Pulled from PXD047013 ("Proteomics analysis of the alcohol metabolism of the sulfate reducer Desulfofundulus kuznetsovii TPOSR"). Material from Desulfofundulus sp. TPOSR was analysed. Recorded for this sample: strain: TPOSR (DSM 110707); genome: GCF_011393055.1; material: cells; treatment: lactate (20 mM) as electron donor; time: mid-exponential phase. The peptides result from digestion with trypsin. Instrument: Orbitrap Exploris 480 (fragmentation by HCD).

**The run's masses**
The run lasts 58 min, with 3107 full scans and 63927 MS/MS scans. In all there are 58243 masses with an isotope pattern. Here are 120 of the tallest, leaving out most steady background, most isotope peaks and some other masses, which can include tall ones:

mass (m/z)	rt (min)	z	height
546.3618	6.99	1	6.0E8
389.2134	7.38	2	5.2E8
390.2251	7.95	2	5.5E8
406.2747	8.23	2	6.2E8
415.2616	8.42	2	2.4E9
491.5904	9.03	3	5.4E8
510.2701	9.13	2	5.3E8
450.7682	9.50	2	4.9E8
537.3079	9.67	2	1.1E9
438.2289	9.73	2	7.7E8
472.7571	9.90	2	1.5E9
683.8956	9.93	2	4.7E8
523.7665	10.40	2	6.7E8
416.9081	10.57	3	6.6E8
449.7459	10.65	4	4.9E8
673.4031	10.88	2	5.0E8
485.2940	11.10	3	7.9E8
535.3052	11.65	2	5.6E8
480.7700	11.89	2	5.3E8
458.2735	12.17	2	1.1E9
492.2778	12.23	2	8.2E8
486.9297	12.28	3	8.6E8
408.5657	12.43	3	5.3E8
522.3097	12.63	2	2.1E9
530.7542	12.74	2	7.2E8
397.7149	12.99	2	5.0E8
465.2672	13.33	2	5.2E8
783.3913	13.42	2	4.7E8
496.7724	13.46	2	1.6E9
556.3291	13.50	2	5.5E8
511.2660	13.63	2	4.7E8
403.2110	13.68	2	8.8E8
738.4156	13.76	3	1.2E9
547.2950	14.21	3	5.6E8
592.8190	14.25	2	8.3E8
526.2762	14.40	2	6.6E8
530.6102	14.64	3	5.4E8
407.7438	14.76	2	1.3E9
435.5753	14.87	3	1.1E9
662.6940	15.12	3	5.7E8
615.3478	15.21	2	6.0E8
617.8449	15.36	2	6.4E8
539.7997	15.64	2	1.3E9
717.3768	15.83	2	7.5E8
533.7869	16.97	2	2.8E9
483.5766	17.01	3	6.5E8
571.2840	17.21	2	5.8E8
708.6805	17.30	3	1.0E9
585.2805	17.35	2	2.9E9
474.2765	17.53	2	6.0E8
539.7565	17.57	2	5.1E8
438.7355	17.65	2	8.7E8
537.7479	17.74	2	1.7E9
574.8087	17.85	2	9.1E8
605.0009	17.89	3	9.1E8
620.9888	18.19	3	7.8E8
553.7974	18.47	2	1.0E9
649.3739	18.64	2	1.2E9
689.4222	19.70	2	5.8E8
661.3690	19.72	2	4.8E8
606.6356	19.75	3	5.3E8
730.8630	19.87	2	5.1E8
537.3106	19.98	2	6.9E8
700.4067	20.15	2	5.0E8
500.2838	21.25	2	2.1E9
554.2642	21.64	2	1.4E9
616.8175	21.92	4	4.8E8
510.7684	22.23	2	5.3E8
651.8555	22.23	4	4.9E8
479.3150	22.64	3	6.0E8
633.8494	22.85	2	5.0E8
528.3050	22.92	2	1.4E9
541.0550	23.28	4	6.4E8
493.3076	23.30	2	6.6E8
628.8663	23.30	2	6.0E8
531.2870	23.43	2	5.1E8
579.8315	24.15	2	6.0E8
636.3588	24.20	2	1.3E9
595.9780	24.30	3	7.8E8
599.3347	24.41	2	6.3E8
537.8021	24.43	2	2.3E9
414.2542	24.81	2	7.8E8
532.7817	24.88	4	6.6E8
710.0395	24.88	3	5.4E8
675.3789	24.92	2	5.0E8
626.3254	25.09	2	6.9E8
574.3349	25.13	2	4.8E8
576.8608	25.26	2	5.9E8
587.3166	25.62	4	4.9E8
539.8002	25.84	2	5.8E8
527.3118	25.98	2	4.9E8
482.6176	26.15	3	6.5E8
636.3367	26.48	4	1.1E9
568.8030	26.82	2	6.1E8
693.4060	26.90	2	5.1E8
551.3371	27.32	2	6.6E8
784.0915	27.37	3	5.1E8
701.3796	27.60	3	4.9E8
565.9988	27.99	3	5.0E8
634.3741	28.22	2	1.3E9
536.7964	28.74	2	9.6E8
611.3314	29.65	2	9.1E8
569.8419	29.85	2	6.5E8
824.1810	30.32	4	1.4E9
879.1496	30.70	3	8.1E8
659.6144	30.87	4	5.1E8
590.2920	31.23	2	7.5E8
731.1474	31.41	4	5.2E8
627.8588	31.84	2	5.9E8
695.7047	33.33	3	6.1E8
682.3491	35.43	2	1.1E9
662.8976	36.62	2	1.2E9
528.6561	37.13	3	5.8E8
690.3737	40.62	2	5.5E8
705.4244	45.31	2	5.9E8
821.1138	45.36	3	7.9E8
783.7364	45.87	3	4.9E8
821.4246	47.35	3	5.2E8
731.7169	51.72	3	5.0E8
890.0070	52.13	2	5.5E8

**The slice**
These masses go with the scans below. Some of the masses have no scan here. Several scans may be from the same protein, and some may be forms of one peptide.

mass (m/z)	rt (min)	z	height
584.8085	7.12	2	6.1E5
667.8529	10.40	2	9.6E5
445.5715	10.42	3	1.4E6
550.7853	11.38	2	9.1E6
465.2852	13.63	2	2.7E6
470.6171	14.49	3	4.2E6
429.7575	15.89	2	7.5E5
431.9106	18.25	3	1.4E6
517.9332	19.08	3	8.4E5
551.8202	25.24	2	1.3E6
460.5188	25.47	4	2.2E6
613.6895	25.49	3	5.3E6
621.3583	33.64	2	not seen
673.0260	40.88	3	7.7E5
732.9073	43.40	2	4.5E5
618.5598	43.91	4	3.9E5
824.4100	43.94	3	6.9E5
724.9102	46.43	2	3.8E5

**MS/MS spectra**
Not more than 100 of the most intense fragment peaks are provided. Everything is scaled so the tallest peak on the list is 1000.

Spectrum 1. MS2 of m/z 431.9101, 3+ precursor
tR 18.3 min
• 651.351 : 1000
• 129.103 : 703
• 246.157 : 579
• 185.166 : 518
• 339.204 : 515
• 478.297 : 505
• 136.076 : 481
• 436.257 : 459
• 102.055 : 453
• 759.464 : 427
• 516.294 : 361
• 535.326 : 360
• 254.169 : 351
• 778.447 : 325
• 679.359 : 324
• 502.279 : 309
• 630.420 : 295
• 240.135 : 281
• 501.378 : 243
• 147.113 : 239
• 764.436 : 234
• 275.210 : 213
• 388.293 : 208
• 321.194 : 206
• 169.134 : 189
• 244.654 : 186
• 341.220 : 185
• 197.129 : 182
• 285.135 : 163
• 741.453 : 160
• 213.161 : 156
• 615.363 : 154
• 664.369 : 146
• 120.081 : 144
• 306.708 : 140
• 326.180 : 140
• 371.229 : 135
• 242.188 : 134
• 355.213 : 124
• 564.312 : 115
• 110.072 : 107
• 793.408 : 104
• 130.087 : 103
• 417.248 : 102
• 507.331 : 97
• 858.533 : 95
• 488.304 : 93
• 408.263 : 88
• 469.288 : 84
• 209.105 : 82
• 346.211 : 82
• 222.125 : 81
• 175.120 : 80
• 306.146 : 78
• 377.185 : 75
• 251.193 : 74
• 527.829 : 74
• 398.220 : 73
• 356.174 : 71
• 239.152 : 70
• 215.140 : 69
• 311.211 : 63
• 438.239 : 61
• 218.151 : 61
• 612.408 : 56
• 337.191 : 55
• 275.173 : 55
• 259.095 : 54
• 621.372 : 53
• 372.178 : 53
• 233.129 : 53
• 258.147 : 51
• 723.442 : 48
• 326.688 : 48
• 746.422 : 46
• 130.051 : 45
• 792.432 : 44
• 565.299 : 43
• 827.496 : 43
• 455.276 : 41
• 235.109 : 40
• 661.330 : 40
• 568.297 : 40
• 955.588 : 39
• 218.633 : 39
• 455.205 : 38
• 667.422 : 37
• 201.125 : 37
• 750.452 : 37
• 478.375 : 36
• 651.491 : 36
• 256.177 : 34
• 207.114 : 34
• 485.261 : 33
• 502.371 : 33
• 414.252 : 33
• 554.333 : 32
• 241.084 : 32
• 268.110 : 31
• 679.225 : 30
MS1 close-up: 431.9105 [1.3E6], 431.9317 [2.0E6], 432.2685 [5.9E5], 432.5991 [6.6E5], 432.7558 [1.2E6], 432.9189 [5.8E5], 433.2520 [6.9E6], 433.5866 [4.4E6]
Sequences that fit:
- VRPYYIFHAK (prob. 99%)
Ion assignments: 147.113 y1+; 218.151 y2+; 355.213 y3+; 502.279 y4+; 615.363 y5+; 256.177 b2+; 516.294 b4+; 679.359 b5+; 129.103 y1-H2O+; 130.087 y1-NH3+; 201.125 y2-NH3+; 239.152 b2-NH3+; 565.299 b9-H2O++; 110.072 imm(H); 120.081 imm(F); 136.076 imm(Y)

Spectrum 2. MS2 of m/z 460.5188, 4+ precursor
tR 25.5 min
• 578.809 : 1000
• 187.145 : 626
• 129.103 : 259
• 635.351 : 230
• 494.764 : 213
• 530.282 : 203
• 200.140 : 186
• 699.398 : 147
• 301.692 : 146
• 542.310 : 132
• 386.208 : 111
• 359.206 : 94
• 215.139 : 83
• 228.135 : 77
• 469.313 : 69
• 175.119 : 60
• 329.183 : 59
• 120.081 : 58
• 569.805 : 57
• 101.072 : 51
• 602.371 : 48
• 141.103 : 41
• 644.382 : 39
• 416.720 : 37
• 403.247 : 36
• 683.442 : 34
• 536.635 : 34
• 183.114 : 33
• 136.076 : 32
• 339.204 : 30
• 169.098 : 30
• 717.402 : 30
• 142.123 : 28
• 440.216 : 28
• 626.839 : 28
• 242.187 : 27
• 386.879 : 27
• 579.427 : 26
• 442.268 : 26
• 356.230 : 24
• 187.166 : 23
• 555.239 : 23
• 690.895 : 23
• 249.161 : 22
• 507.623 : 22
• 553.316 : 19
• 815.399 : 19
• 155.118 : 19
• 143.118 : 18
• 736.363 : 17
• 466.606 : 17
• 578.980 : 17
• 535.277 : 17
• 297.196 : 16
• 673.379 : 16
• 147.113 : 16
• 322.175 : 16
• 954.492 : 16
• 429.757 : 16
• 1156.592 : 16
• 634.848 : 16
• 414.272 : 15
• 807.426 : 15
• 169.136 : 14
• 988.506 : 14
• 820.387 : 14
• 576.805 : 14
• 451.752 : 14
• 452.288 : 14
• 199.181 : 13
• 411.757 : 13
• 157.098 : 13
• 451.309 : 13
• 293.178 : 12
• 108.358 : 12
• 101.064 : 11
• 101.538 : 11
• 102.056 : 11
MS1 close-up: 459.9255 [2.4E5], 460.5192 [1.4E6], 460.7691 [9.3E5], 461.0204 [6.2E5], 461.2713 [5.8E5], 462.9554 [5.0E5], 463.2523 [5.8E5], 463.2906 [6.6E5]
Sequences that fit:
- TINIKIPAGVDDGTRLR (prob. 99%)
Ion assignments: 175.119 y1+; 602.371 y5+; 301.692 y5++; 717.402 y6+; 359.206 y6++; 416.720 y7++; 494.764 y9++; 530.282 y10++; 578.809 y11++; 386.208 y11+++; 635.351 y12++; 699.398 y13++; 466.606 y13+++; 542.310 y15+++; 215.139 b2+; 329.183 b3+; 442.268 b4+; 683.442 b6+; 293.178 y5-NH3++; 815.399 y7-NH3+; 569.805 y11-H2O++; 626.839 y12-NH3++; 553.316 b11-NH3++; 187.145 a2+; 414.272 a4+; 129.103 internal GV-CO; 141.103 internal PA-CO; 157.098 internal GV; 169.098 internal PA; 200.140 internal IN-CO; 228.135 internal IN; 242.187 internal IK; 339.204 internal IPAG; 356.230 internal NIK; 440.216 internal PAGVD; 469.313 internal INIK; 555.239 internal PAGVDD

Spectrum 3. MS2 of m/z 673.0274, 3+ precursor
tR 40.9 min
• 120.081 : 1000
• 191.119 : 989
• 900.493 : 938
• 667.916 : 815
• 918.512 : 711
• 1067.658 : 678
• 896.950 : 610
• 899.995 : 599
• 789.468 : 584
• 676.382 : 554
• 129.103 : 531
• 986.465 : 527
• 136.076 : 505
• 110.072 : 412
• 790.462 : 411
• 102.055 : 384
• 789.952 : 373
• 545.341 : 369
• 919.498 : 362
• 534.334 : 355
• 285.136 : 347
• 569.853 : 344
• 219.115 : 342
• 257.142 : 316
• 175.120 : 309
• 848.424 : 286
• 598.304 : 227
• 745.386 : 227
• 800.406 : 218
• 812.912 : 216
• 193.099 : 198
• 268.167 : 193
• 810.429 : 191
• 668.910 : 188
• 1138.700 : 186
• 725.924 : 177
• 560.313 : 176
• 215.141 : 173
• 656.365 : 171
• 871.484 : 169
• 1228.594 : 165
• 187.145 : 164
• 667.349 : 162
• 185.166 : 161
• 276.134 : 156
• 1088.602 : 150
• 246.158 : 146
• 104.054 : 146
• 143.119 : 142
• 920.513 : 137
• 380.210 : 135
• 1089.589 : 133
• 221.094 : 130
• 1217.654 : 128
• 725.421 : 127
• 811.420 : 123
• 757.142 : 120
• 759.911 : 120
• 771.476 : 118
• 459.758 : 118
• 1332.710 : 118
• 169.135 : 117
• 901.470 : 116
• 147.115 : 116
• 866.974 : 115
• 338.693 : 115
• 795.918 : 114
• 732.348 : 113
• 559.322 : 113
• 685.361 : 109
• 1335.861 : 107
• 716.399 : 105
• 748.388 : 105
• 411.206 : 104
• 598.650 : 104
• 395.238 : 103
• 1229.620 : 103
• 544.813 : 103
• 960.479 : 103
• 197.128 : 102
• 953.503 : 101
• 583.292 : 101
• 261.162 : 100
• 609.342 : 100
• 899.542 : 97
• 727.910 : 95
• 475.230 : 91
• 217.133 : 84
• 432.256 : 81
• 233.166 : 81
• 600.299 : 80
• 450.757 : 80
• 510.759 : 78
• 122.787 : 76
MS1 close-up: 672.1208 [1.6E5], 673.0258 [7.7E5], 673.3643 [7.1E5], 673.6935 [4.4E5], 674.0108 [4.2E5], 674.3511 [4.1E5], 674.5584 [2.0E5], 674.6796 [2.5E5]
Sequences that fit:
- HFITSVDEGIEIMEKLR (prob. 90%)
Ion assignments: 175.120 y1+; 545.341 y4+; 676.382 y5+; 338.693 y5++; 789.468 y6+; 395.238 y6++; 918.512 y7+; 459.758 y7++; 1088.602 y9+; 544.813 y9++; 1217.654 y10+; 609.342 y10++; 810.429 y14++; 866.974 y15++; 285.136 b2+; 685.361 b6+; 800.406 b7+; 986.465 b9+; 1228.594 b11+; 900.493 y7-H2O+; 901.470 y7-NH3+; 450.757 y7-H2O++; 380.210 b3-H2O+; 257.142 a2+; 667.349 parent-NH3+++; 102.055 imm(E); 104.054 imm(M); 110.072 imm(H); 120.081 imm(F)

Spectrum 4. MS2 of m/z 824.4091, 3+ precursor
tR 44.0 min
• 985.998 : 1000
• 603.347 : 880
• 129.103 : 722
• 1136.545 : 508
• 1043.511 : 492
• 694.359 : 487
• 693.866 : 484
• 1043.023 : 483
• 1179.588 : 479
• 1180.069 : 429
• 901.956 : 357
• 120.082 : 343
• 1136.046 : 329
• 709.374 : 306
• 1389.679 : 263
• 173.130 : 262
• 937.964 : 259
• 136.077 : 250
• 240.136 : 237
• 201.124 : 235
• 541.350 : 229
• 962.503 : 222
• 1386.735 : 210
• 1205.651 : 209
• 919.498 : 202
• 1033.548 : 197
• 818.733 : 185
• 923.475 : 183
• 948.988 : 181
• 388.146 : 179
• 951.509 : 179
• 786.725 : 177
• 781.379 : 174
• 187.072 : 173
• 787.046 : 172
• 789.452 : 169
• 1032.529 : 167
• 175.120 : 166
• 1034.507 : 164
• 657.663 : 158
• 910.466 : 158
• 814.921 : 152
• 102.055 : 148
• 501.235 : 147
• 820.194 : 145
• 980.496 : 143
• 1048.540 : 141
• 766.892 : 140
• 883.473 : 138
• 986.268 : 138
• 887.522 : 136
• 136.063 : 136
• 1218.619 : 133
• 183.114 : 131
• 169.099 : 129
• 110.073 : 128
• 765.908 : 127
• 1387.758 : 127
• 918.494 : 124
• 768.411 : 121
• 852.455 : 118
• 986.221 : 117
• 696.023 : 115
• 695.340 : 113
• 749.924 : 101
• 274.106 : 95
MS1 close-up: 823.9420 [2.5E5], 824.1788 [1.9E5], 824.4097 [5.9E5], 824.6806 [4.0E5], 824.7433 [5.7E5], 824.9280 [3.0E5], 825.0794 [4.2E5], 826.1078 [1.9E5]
Sequences that fit:
- LSGENPAGVEKGFFDKVRDAFMG (prob. 90%)
Ion assignments: 923.475 y8+; 1389.679 y12+; 695.340 y12++; 901.956 y16++; 985.998 y18++; 1043.023 y19++; 1136.046 y21++; 1179.588 y22++; 201.124 b2+; 501.235 b5+; 1034.507 y19-NH3++; 183.114 b2-H2O+; 240.136 b3-H2O+; 173.130 a2+; 818.733 parent-NH3+++; 274.106 internal SGE; 388.146 internal SGEN; 102.055 imm(E); 120.082 imm(F); 1136.545 y21++ isotope

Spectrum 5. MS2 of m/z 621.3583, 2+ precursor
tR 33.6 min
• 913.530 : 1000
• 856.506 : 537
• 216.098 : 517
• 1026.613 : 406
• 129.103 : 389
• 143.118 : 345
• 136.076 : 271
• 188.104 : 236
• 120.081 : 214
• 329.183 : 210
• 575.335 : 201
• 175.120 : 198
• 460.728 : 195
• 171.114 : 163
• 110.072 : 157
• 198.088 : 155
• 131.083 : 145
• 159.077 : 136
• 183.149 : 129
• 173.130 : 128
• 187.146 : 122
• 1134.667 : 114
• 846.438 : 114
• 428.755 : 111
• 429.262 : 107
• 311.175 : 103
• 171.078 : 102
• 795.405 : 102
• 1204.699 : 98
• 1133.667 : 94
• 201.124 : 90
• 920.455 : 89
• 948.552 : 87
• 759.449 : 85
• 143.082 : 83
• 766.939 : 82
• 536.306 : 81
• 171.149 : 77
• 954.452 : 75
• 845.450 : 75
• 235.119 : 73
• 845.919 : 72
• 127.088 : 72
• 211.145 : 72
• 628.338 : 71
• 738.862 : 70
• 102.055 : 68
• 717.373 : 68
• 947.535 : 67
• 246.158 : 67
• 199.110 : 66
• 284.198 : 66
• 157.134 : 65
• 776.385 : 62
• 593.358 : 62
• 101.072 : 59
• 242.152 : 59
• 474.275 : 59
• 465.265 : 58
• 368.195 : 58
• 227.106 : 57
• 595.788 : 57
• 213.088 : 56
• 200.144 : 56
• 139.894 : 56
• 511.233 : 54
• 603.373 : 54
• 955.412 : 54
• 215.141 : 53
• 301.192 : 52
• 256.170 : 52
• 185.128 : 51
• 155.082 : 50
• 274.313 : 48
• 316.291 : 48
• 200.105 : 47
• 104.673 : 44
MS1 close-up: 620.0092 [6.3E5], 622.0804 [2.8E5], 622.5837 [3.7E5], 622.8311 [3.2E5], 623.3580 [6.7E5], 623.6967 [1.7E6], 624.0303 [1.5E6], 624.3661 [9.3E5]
Sequences that fit:
- NTLGPAITIWR (prob. 99%)
Ion assignments: 175.120 y1+; 474.275 y3+; 575.335 y4+; 759.449 y6+; 856.506 y7+; 428.755 y7++; 913.530 y8+; 1026.613 y9+; 216.098 b2+; 329.183 b3+; 198.088 b2-H2O+; 311.175 b3-H2O+; 368.195 b4-H2O+; 188.104 a2+; 301.192 a3+

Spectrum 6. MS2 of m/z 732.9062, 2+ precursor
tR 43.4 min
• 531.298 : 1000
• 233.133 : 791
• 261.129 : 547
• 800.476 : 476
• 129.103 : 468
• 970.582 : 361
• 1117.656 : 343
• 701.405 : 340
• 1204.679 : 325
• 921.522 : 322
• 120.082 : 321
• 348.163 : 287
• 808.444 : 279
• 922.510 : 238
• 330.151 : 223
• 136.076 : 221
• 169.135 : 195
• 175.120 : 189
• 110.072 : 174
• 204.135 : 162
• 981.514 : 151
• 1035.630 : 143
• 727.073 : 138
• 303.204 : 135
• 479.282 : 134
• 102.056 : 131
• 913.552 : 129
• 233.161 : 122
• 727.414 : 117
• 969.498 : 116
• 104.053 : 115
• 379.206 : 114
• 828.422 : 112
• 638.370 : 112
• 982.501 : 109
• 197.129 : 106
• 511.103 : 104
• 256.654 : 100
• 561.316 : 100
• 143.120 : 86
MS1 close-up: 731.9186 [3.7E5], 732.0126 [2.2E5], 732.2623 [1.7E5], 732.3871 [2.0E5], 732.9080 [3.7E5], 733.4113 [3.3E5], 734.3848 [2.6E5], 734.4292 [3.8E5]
Sequences that fit:
- M(+15.99)LSFGIVGLPMVGK (prob. 99%)
Ion assignments: 204.135 y2+; 303.204 y3+; 531.298 y5+; 701.405 y7+; 800.476 y8+; 913.552 y9+; 970.582 y10+; 1117.656 y11+; 1204.679 y12+; 261.129 b2+; 348.163 b3+; 129.103 y1-H2O+; 197.129 b2-CH4SO+; 330.151 b3-H2O+; 233.133 a2+; 104.053 imm(M); 120.082 imm(F)

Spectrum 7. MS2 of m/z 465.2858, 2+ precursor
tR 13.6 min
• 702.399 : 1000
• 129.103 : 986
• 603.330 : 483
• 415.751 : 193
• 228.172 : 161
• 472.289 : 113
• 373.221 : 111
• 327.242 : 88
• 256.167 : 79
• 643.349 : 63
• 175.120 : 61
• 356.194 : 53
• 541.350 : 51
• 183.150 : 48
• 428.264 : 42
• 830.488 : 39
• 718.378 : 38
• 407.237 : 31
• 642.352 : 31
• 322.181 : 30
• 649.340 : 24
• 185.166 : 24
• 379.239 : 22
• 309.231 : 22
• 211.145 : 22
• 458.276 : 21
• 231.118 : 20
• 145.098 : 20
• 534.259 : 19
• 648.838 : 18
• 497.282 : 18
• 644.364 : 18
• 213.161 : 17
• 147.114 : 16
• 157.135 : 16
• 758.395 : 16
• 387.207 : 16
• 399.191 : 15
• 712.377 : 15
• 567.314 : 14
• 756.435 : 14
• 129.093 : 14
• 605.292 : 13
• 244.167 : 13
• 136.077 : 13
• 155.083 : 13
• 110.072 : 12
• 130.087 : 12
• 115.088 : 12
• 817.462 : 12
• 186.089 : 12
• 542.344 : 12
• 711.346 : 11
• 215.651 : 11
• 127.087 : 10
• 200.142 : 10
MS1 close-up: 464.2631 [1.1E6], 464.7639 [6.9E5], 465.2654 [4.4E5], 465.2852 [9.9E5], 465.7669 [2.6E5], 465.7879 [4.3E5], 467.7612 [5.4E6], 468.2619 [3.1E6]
Sequences that fit:
- VKVMVPTR (prob. 99%)
Ion assignments: 175.120 y1+; 373.221 y3+; 472.289 y4+; 603.330 y5+; 702.399 y6+; 830.488 y7+; 415.751 y7++; 228.172 b2+; 327.242 b3+; 458.276 b4+; 356.194 y3-NH3+; 407.237 y7-NH3++; 211.145 b2-NH3+; 309.231 b3-H2O+; 231.118 internal VM

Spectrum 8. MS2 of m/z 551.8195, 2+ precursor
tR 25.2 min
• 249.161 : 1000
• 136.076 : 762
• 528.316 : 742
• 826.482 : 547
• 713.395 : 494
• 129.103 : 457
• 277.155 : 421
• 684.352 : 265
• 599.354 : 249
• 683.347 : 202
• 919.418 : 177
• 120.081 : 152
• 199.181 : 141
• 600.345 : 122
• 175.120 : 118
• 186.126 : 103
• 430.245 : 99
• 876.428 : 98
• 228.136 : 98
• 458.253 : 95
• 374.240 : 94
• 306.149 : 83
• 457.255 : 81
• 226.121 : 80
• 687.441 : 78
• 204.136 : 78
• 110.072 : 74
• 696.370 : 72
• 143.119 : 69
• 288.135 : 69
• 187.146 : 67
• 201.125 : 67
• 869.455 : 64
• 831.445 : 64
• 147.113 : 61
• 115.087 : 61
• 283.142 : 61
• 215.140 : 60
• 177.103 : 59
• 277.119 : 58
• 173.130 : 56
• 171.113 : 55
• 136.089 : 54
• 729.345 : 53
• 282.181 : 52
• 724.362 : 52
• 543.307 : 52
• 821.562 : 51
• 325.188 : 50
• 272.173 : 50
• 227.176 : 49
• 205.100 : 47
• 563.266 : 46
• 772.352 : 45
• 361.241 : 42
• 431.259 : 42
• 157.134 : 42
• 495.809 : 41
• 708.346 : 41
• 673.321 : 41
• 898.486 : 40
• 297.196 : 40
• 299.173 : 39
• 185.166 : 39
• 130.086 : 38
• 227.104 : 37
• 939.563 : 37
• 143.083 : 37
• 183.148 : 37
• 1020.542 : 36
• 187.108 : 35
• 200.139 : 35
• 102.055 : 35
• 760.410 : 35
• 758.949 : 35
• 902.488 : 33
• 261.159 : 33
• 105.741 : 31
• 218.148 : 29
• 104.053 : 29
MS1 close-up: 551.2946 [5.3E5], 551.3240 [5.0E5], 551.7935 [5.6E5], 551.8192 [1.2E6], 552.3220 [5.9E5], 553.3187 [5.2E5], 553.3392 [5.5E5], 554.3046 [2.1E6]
Sequences that fit:
- YIINAPGGLGK (prob. 99%)
Ion assignments: 147.113 y1+; 204.136 y2+; 374.240 y4+; 431.259 y5+; 528.316 y6+; 599.354 y7+; 713.395 y8+; 826.482 y9+; 939.563 y10+; 277.155 b2+; 129.103 y1-H2O+; 130.086 y1-NH3+; 186.126 y2-H2O+; 187.108 y2-NH3+; 696.370 y8-NH3+; 249.161 a2+; 543.307 parent-NH3++; 143.119 internal GL-CO; 171.113 internal GL; 199.181 internal II-CO; 200.139 internal IN-CO; 226.121 internal APG; 227.176 internal II; 228.136 internal IN; 283.142 internal NAP; 299.173 internal INA; 325.188 internal PGGL; 136.076 imm(Y)

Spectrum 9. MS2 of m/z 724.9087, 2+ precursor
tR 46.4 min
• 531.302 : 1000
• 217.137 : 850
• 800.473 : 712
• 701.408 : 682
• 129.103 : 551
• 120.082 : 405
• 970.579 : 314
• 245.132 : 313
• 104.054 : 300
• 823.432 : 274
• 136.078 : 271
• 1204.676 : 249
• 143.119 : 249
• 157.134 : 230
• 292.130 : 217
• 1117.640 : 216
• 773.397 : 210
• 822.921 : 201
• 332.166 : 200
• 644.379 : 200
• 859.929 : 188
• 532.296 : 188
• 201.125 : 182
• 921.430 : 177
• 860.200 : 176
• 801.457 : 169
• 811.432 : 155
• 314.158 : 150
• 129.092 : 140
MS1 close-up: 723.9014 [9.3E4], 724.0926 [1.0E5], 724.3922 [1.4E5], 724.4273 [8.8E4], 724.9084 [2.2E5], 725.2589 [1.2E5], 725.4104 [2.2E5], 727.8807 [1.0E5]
Against scan 6, the neutral mass is about 16.00 Da lighter. Shared peaks include scan 6's y5+, y7+, y8+, y10+, y11+ and y12+. Shifted by that mass: scan 6's b2+ to 245.132, b3+ to 332.166.
Sequences that fit:
- MLSFGIVGLPMVGK (prob. 99%)
Ion assignments: 531.302 y5+; 644.379 y6+; 701.408 y7+; 800.473 y8+; 970.579 y10+; 1117.640 y11+; 1204.676 y12+; 245.132 b2+; 332.166 b3+; 129.103 y1-H2O+; 314.158 b3-H2O+; 217.137 a2+; 201.125 internal LS; 292.130 internal SFG; 104.054 imm(M); 120.082 imm(F)

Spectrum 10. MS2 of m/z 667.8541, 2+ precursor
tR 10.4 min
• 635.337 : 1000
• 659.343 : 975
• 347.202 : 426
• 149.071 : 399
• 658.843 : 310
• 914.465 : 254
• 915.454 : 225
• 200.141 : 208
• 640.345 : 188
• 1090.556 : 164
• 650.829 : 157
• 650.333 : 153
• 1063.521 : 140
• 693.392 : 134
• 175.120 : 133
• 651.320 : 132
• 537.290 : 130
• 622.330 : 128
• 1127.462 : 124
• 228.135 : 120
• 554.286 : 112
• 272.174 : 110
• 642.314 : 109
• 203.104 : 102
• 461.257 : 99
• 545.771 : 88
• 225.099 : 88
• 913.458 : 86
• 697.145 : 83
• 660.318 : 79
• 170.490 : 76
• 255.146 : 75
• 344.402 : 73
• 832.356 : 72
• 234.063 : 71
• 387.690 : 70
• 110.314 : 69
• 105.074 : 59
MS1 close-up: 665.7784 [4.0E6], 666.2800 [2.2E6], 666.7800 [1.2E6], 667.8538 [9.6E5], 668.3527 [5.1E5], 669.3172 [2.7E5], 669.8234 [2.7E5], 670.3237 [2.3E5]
Sequences that fit:
- NIGEIDRHQPR (prob. 99%)
Ion assignments: 175.120 y1+; 272.174 y2+; 537.290 y4+; 693.392 y5+; 347.202 y5++; 461.257 y7++; 554.286 y9++; 228.135 b2+; 642.314 b6+; 1063.521 b9+; 255.146 y2-NH3+; 1090.556 y9-NH3+; 545.771 y9-NH3++; 200.141 a2+; 658.843 parent-H2O++; 659.343 parent-NH3++

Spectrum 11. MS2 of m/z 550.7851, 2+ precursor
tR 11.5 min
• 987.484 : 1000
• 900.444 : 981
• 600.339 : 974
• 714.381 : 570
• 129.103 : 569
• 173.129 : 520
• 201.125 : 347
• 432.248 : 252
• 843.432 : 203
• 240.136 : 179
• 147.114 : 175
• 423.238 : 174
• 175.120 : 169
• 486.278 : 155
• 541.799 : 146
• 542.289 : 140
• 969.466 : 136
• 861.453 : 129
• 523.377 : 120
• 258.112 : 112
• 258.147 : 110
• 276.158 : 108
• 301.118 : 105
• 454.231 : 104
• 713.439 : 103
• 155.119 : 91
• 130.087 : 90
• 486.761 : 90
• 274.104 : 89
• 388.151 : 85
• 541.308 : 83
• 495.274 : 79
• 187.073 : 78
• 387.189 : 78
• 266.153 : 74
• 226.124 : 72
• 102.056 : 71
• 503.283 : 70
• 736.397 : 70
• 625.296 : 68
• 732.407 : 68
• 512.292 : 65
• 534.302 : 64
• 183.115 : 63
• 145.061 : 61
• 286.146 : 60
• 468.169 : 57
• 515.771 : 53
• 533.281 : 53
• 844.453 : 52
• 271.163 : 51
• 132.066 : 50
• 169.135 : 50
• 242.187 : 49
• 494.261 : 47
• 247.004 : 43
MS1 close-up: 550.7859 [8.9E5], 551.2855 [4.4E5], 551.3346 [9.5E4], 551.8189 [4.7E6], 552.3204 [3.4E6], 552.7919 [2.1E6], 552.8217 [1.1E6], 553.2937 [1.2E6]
Sequences that fit:
- LSGENPAGVEK (prob. 99%)
Ion assignments: 147.114 y1+; 276.158 y2+; 432.248 y4+; 503.283 y5+; 600.339 y6+; 714.381 y7+; 843.432 y8+; 900.444 y9+; 987.484 y10+; 201.125 b2+; 258.147 b3+; 387.189 b4+; 129.103 y1-H2O+; 130.087 y1-NH3+; 969.466 y10-H2O+; 183.115 b2-H2O+; 240.136 b3-H2O+; 173.129 a2+; 145.061 internal SG; 187.073 internal GE; 274.104 internal SGE; 301.118 internal GEN; 388.151 internal SGEN; 454.231 internal PAGVE; 102.056 imm(E)

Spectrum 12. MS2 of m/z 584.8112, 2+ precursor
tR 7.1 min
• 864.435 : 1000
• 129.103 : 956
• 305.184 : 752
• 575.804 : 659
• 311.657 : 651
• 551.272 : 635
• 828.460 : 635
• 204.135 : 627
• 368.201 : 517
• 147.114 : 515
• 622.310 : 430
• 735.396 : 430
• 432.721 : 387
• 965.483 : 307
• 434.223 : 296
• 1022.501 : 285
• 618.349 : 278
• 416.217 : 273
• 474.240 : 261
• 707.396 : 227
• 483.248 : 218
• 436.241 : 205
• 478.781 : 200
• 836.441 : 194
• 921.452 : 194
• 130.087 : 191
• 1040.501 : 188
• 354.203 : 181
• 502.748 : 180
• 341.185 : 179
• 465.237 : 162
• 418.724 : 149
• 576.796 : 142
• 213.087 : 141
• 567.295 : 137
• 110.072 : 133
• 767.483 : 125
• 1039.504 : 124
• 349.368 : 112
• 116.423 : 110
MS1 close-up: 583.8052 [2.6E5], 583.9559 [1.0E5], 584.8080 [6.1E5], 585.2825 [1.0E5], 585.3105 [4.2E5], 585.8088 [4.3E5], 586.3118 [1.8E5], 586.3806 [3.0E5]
Sequences that fit:
- RAAHDALEASK (prob. 99%)
Ion assignments: 147.114 y1+; 305.184 y3+; 434.223 y4+; 618.349 y6+; 436.241 b4+; 551.272 b5+; 622.310 b6+; 311.657 b6++; 735.396 b7+; 368.201 b7++; 864.435 b8+; 432.721 b8++; 1022.501 b10+; 129.103 y1-H2O+; 130.087 y1-NH3+; 416.217 y4-H2O+; 502.748 b10-H2O++; 707.396 a7+; 836.441 a8+; 575.804 parent-H2O++; 110.072 imm(H)

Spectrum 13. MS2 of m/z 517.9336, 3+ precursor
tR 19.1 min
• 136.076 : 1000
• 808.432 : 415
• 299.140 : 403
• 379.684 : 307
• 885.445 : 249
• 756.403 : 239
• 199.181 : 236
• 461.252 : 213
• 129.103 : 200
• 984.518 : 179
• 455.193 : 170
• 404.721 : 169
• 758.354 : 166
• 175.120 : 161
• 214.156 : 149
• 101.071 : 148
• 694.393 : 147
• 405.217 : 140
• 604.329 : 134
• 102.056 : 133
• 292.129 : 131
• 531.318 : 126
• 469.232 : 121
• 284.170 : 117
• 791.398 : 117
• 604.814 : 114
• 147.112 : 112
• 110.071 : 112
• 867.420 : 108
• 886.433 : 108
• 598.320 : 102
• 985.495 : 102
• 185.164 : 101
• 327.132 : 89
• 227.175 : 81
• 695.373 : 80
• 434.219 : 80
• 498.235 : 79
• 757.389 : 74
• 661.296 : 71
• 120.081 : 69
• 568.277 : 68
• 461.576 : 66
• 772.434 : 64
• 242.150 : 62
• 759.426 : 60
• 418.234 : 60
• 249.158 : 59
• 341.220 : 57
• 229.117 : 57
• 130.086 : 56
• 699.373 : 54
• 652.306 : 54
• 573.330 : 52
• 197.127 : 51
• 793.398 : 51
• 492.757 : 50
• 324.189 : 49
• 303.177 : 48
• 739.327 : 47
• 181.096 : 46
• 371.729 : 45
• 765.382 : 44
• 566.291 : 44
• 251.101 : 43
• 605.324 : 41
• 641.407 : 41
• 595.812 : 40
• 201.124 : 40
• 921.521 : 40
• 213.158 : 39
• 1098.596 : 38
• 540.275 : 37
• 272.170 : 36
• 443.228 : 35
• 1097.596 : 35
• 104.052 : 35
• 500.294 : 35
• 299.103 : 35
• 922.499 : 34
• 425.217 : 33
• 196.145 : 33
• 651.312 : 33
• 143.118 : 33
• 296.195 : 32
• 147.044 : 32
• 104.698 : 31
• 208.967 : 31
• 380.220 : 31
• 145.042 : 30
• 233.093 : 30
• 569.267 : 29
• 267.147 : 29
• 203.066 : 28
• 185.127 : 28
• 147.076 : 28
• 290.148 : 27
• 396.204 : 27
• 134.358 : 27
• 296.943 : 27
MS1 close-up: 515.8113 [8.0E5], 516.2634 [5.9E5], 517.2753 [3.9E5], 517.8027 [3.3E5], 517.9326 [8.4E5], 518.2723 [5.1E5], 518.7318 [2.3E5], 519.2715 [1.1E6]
Sequences that fit:
- YYQIVEGTSNIHK (prob. 99%)
Ion assignments: 147.112 y1+; 284.170 y2+; 598.320 y5+; 699.373 y6+; 756.403 y7+; 885.445 y8+; 443.228 y8++; 984.518 y9+; 492.757 y9++; 1097.596 y10+; 327.132 b2+; 455.193 b3+; 568.277 b4+; 129.103 y1-H2O+; 130.086 y1-NH3+; 267.147 y2-NH3+; 867.420 y8-H2O+; 434.219 y8-H2O++; 604.329 y11-H2O++; 604.814 y11-NH3++; 299.140 a2+; 341.220 internal QIV; 101.071 imm(Q); 102.056 imm(E); 110.071 imm(H); 136.076 imm(Y); 1098.596 y10+ isotope

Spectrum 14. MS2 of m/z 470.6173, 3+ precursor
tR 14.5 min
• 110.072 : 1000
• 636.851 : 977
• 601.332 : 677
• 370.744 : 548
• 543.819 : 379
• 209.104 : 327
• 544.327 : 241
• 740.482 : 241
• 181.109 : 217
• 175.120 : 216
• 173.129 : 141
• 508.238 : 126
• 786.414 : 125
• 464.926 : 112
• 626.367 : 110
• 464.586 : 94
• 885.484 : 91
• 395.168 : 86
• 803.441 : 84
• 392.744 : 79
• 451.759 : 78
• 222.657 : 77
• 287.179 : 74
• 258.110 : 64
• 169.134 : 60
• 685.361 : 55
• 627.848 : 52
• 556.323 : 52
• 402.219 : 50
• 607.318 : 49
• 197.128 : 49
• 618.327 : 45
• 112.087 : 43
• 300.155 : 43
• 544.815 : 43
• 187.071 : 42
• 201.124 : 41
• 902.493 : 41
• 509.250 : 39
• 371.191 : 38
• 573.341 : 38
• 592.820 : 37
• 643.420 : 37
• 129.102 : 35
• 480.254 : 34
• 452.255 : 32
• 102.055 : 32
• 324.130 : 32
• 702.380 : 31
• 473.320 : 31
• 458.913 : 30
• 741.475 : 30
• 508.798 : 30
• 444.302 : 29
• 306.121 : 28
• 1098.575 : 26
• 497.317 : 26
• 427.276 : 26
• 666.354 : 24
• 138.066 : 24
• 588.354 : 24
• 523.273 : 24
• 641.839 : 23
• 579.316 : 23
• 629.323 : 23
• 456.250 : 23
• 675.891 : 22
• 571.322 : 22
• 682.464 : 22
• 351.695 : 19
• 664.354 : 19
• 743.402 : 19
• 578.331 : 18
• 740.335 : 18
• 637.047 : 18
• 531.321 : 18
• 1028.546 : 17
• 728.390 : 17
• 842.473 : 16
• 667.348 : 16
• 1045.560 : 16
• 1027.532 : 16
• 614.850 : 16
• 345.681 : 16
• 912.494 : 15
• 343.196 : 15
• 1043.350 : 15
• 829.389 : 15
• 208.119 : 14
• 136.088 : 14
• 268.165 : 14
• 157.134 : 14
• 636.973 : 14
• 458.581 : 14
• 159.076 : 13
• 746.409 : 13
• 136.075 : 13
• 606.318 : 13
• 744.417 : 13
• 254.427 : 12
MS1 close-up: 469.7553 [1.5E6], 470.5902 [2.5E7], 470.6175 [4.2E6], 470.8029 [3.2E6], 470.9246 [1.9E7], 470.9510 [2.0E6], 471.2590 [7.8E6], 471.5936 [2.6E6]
Sequences that fit: unassigned
Seems to contain ions of: HADAIVTEEIRR, 3+, precursor 470.59. Ions: 175.120 y1+; 209.104 b2+; 324.130 b3+; 395.168 b4+; 444.302 y3+; 607.318 b6+; 803.441 y6+

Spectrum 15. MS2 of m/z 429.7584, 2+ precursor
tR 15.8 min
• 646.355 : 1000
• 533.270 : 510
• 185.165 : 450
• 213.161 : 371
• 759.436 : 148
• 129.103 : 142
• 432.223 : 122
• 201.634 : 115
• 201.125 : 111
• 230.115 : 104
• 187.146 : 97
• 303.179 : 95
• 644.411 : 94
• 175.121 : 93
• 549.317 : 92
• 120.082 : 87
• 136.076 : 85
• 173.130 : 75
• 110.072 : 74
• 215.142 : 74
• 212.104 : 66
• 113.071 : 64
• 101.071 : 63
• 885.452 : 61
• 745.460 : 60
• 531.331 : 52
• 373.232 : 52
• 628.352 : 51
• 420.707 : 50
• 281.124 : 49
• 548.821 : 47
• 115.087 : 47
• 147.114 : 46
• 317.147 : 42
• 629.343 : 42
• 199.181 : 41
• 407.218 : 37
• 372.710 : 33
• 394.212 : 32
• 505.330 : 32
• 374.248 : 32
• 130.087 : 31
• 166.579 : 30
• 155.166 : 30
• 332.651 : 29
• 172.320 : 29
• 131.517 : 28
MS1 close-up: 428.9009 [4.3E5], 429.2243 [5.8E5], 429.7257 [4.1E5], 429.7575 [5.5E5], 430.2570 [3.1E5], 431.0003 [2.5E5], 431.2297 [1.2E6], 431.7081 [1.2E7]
Sequences that fit:
- VLLTEAGR (prob. 95%)
Ion assignments: 175.121 y1+; 303.179 y3+; 432.223 y4+; 533.270 y5+; 646.355 y6+; 759.436 y7+; 213.161 b2+; 185.165 a2+; 187.146 internal LT-CO; 215.142 internal LT

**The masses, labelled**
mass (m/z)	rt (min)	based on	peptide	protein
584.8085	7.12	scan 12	RAAHDALEASK	DNA-binding transcriptional regulator, LysR family (A0A1M6EMM2)
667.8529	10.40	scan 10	NIGEIDRHQPR	Glutamate 2,3-aminomutase (A0A1M6CJ87)
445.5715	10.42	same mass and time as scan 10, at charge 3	NIGEIDRHQPR	Glutamate 2,3-aminomutase (A0A1M6CJ87)
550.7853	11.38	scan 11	LSGENPAGVEK	dnaJ
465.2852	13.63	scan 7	VKVMVPTR	dnaJ
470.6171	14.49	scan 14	no label	-
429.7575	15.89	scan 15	VLLTEAGR	DNA-binding transcriptional regulator, LysR family (A0A1M6EMM2)
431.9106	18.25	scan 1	VRPYYIFHAK	Glutamate 2,3-aminomutase (A0A1M6CJ87)
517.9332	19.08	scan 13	YYQIVEGTSNIHK	Acyl-CoA dehydrogenase (A0A6N7IPD0)
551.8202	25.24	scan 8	YIINAPGGLGK	Glutamate 2,3-aminomutase (A0A1M6CJ87)
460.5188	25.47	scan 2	TINIKIPAGVDDGTRLR	dnaJ
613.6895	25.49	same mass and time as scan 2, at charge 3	TINIKIPAGVDDGTRLR	dnaJ
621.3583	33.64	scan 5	NTLGPAITIWR	Acyl-CoA dehydrogenase (A0A6N7IPD0)
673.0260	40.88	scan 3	HFITSVDEGIEIMEKLR	Glutamate 2,3-aminomutase (A0A1M6CJ87)
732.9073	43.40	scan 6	M(+15.99)LSFGIVGLPMVGK	ychF
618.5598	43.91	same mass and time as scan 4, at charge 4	LSGENPAGVEKGFFDKVRDAFMG	dnaJ
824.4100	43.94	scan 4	LSGENPAGVEKGFFDKVRDAFMG	dnaJ
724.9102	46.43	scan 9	MLSFGIVGLPMVGK	ychF

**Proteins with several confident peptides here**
- Scans 1, 3, 8 and 10: 4 peptides of Glutamate 2,3-aminomutase (SAMN02745219_00692, A0A1M6CJ87, Desulfofundulus thermosubterraneus). These scans cover residues 188-198, 335-344, 351-367 and 378-388 of its 420 residues.
- Scans 2, 4, 7 and 11: 4 peptides of Chaperone protein DnaJ (dnaJ, A0A1M6AB14, Desulfofundulus thermosubterraneus). These scans cover residues 220-236, 334-341 and 356-378 of its 378 residues.
- Scans 5 and 13: 2 peptides of Acyl-CoA dehydrogenase (GFC01_05690, A0A6N7IPD0, Desulfofundulus thermobenzoicus). These scans cover residues 90-100 and 358-370 of its 387 residues.
- Scans 12 and 15: 2 peptides of DNA-binding transcriptional regulator, LysR family (SAMN02745219_01245, A0A1M6EMM2, Desulfofundulus thermosubterraneus). These scans cover residues 55-62 and 245-255 of its 305 residues.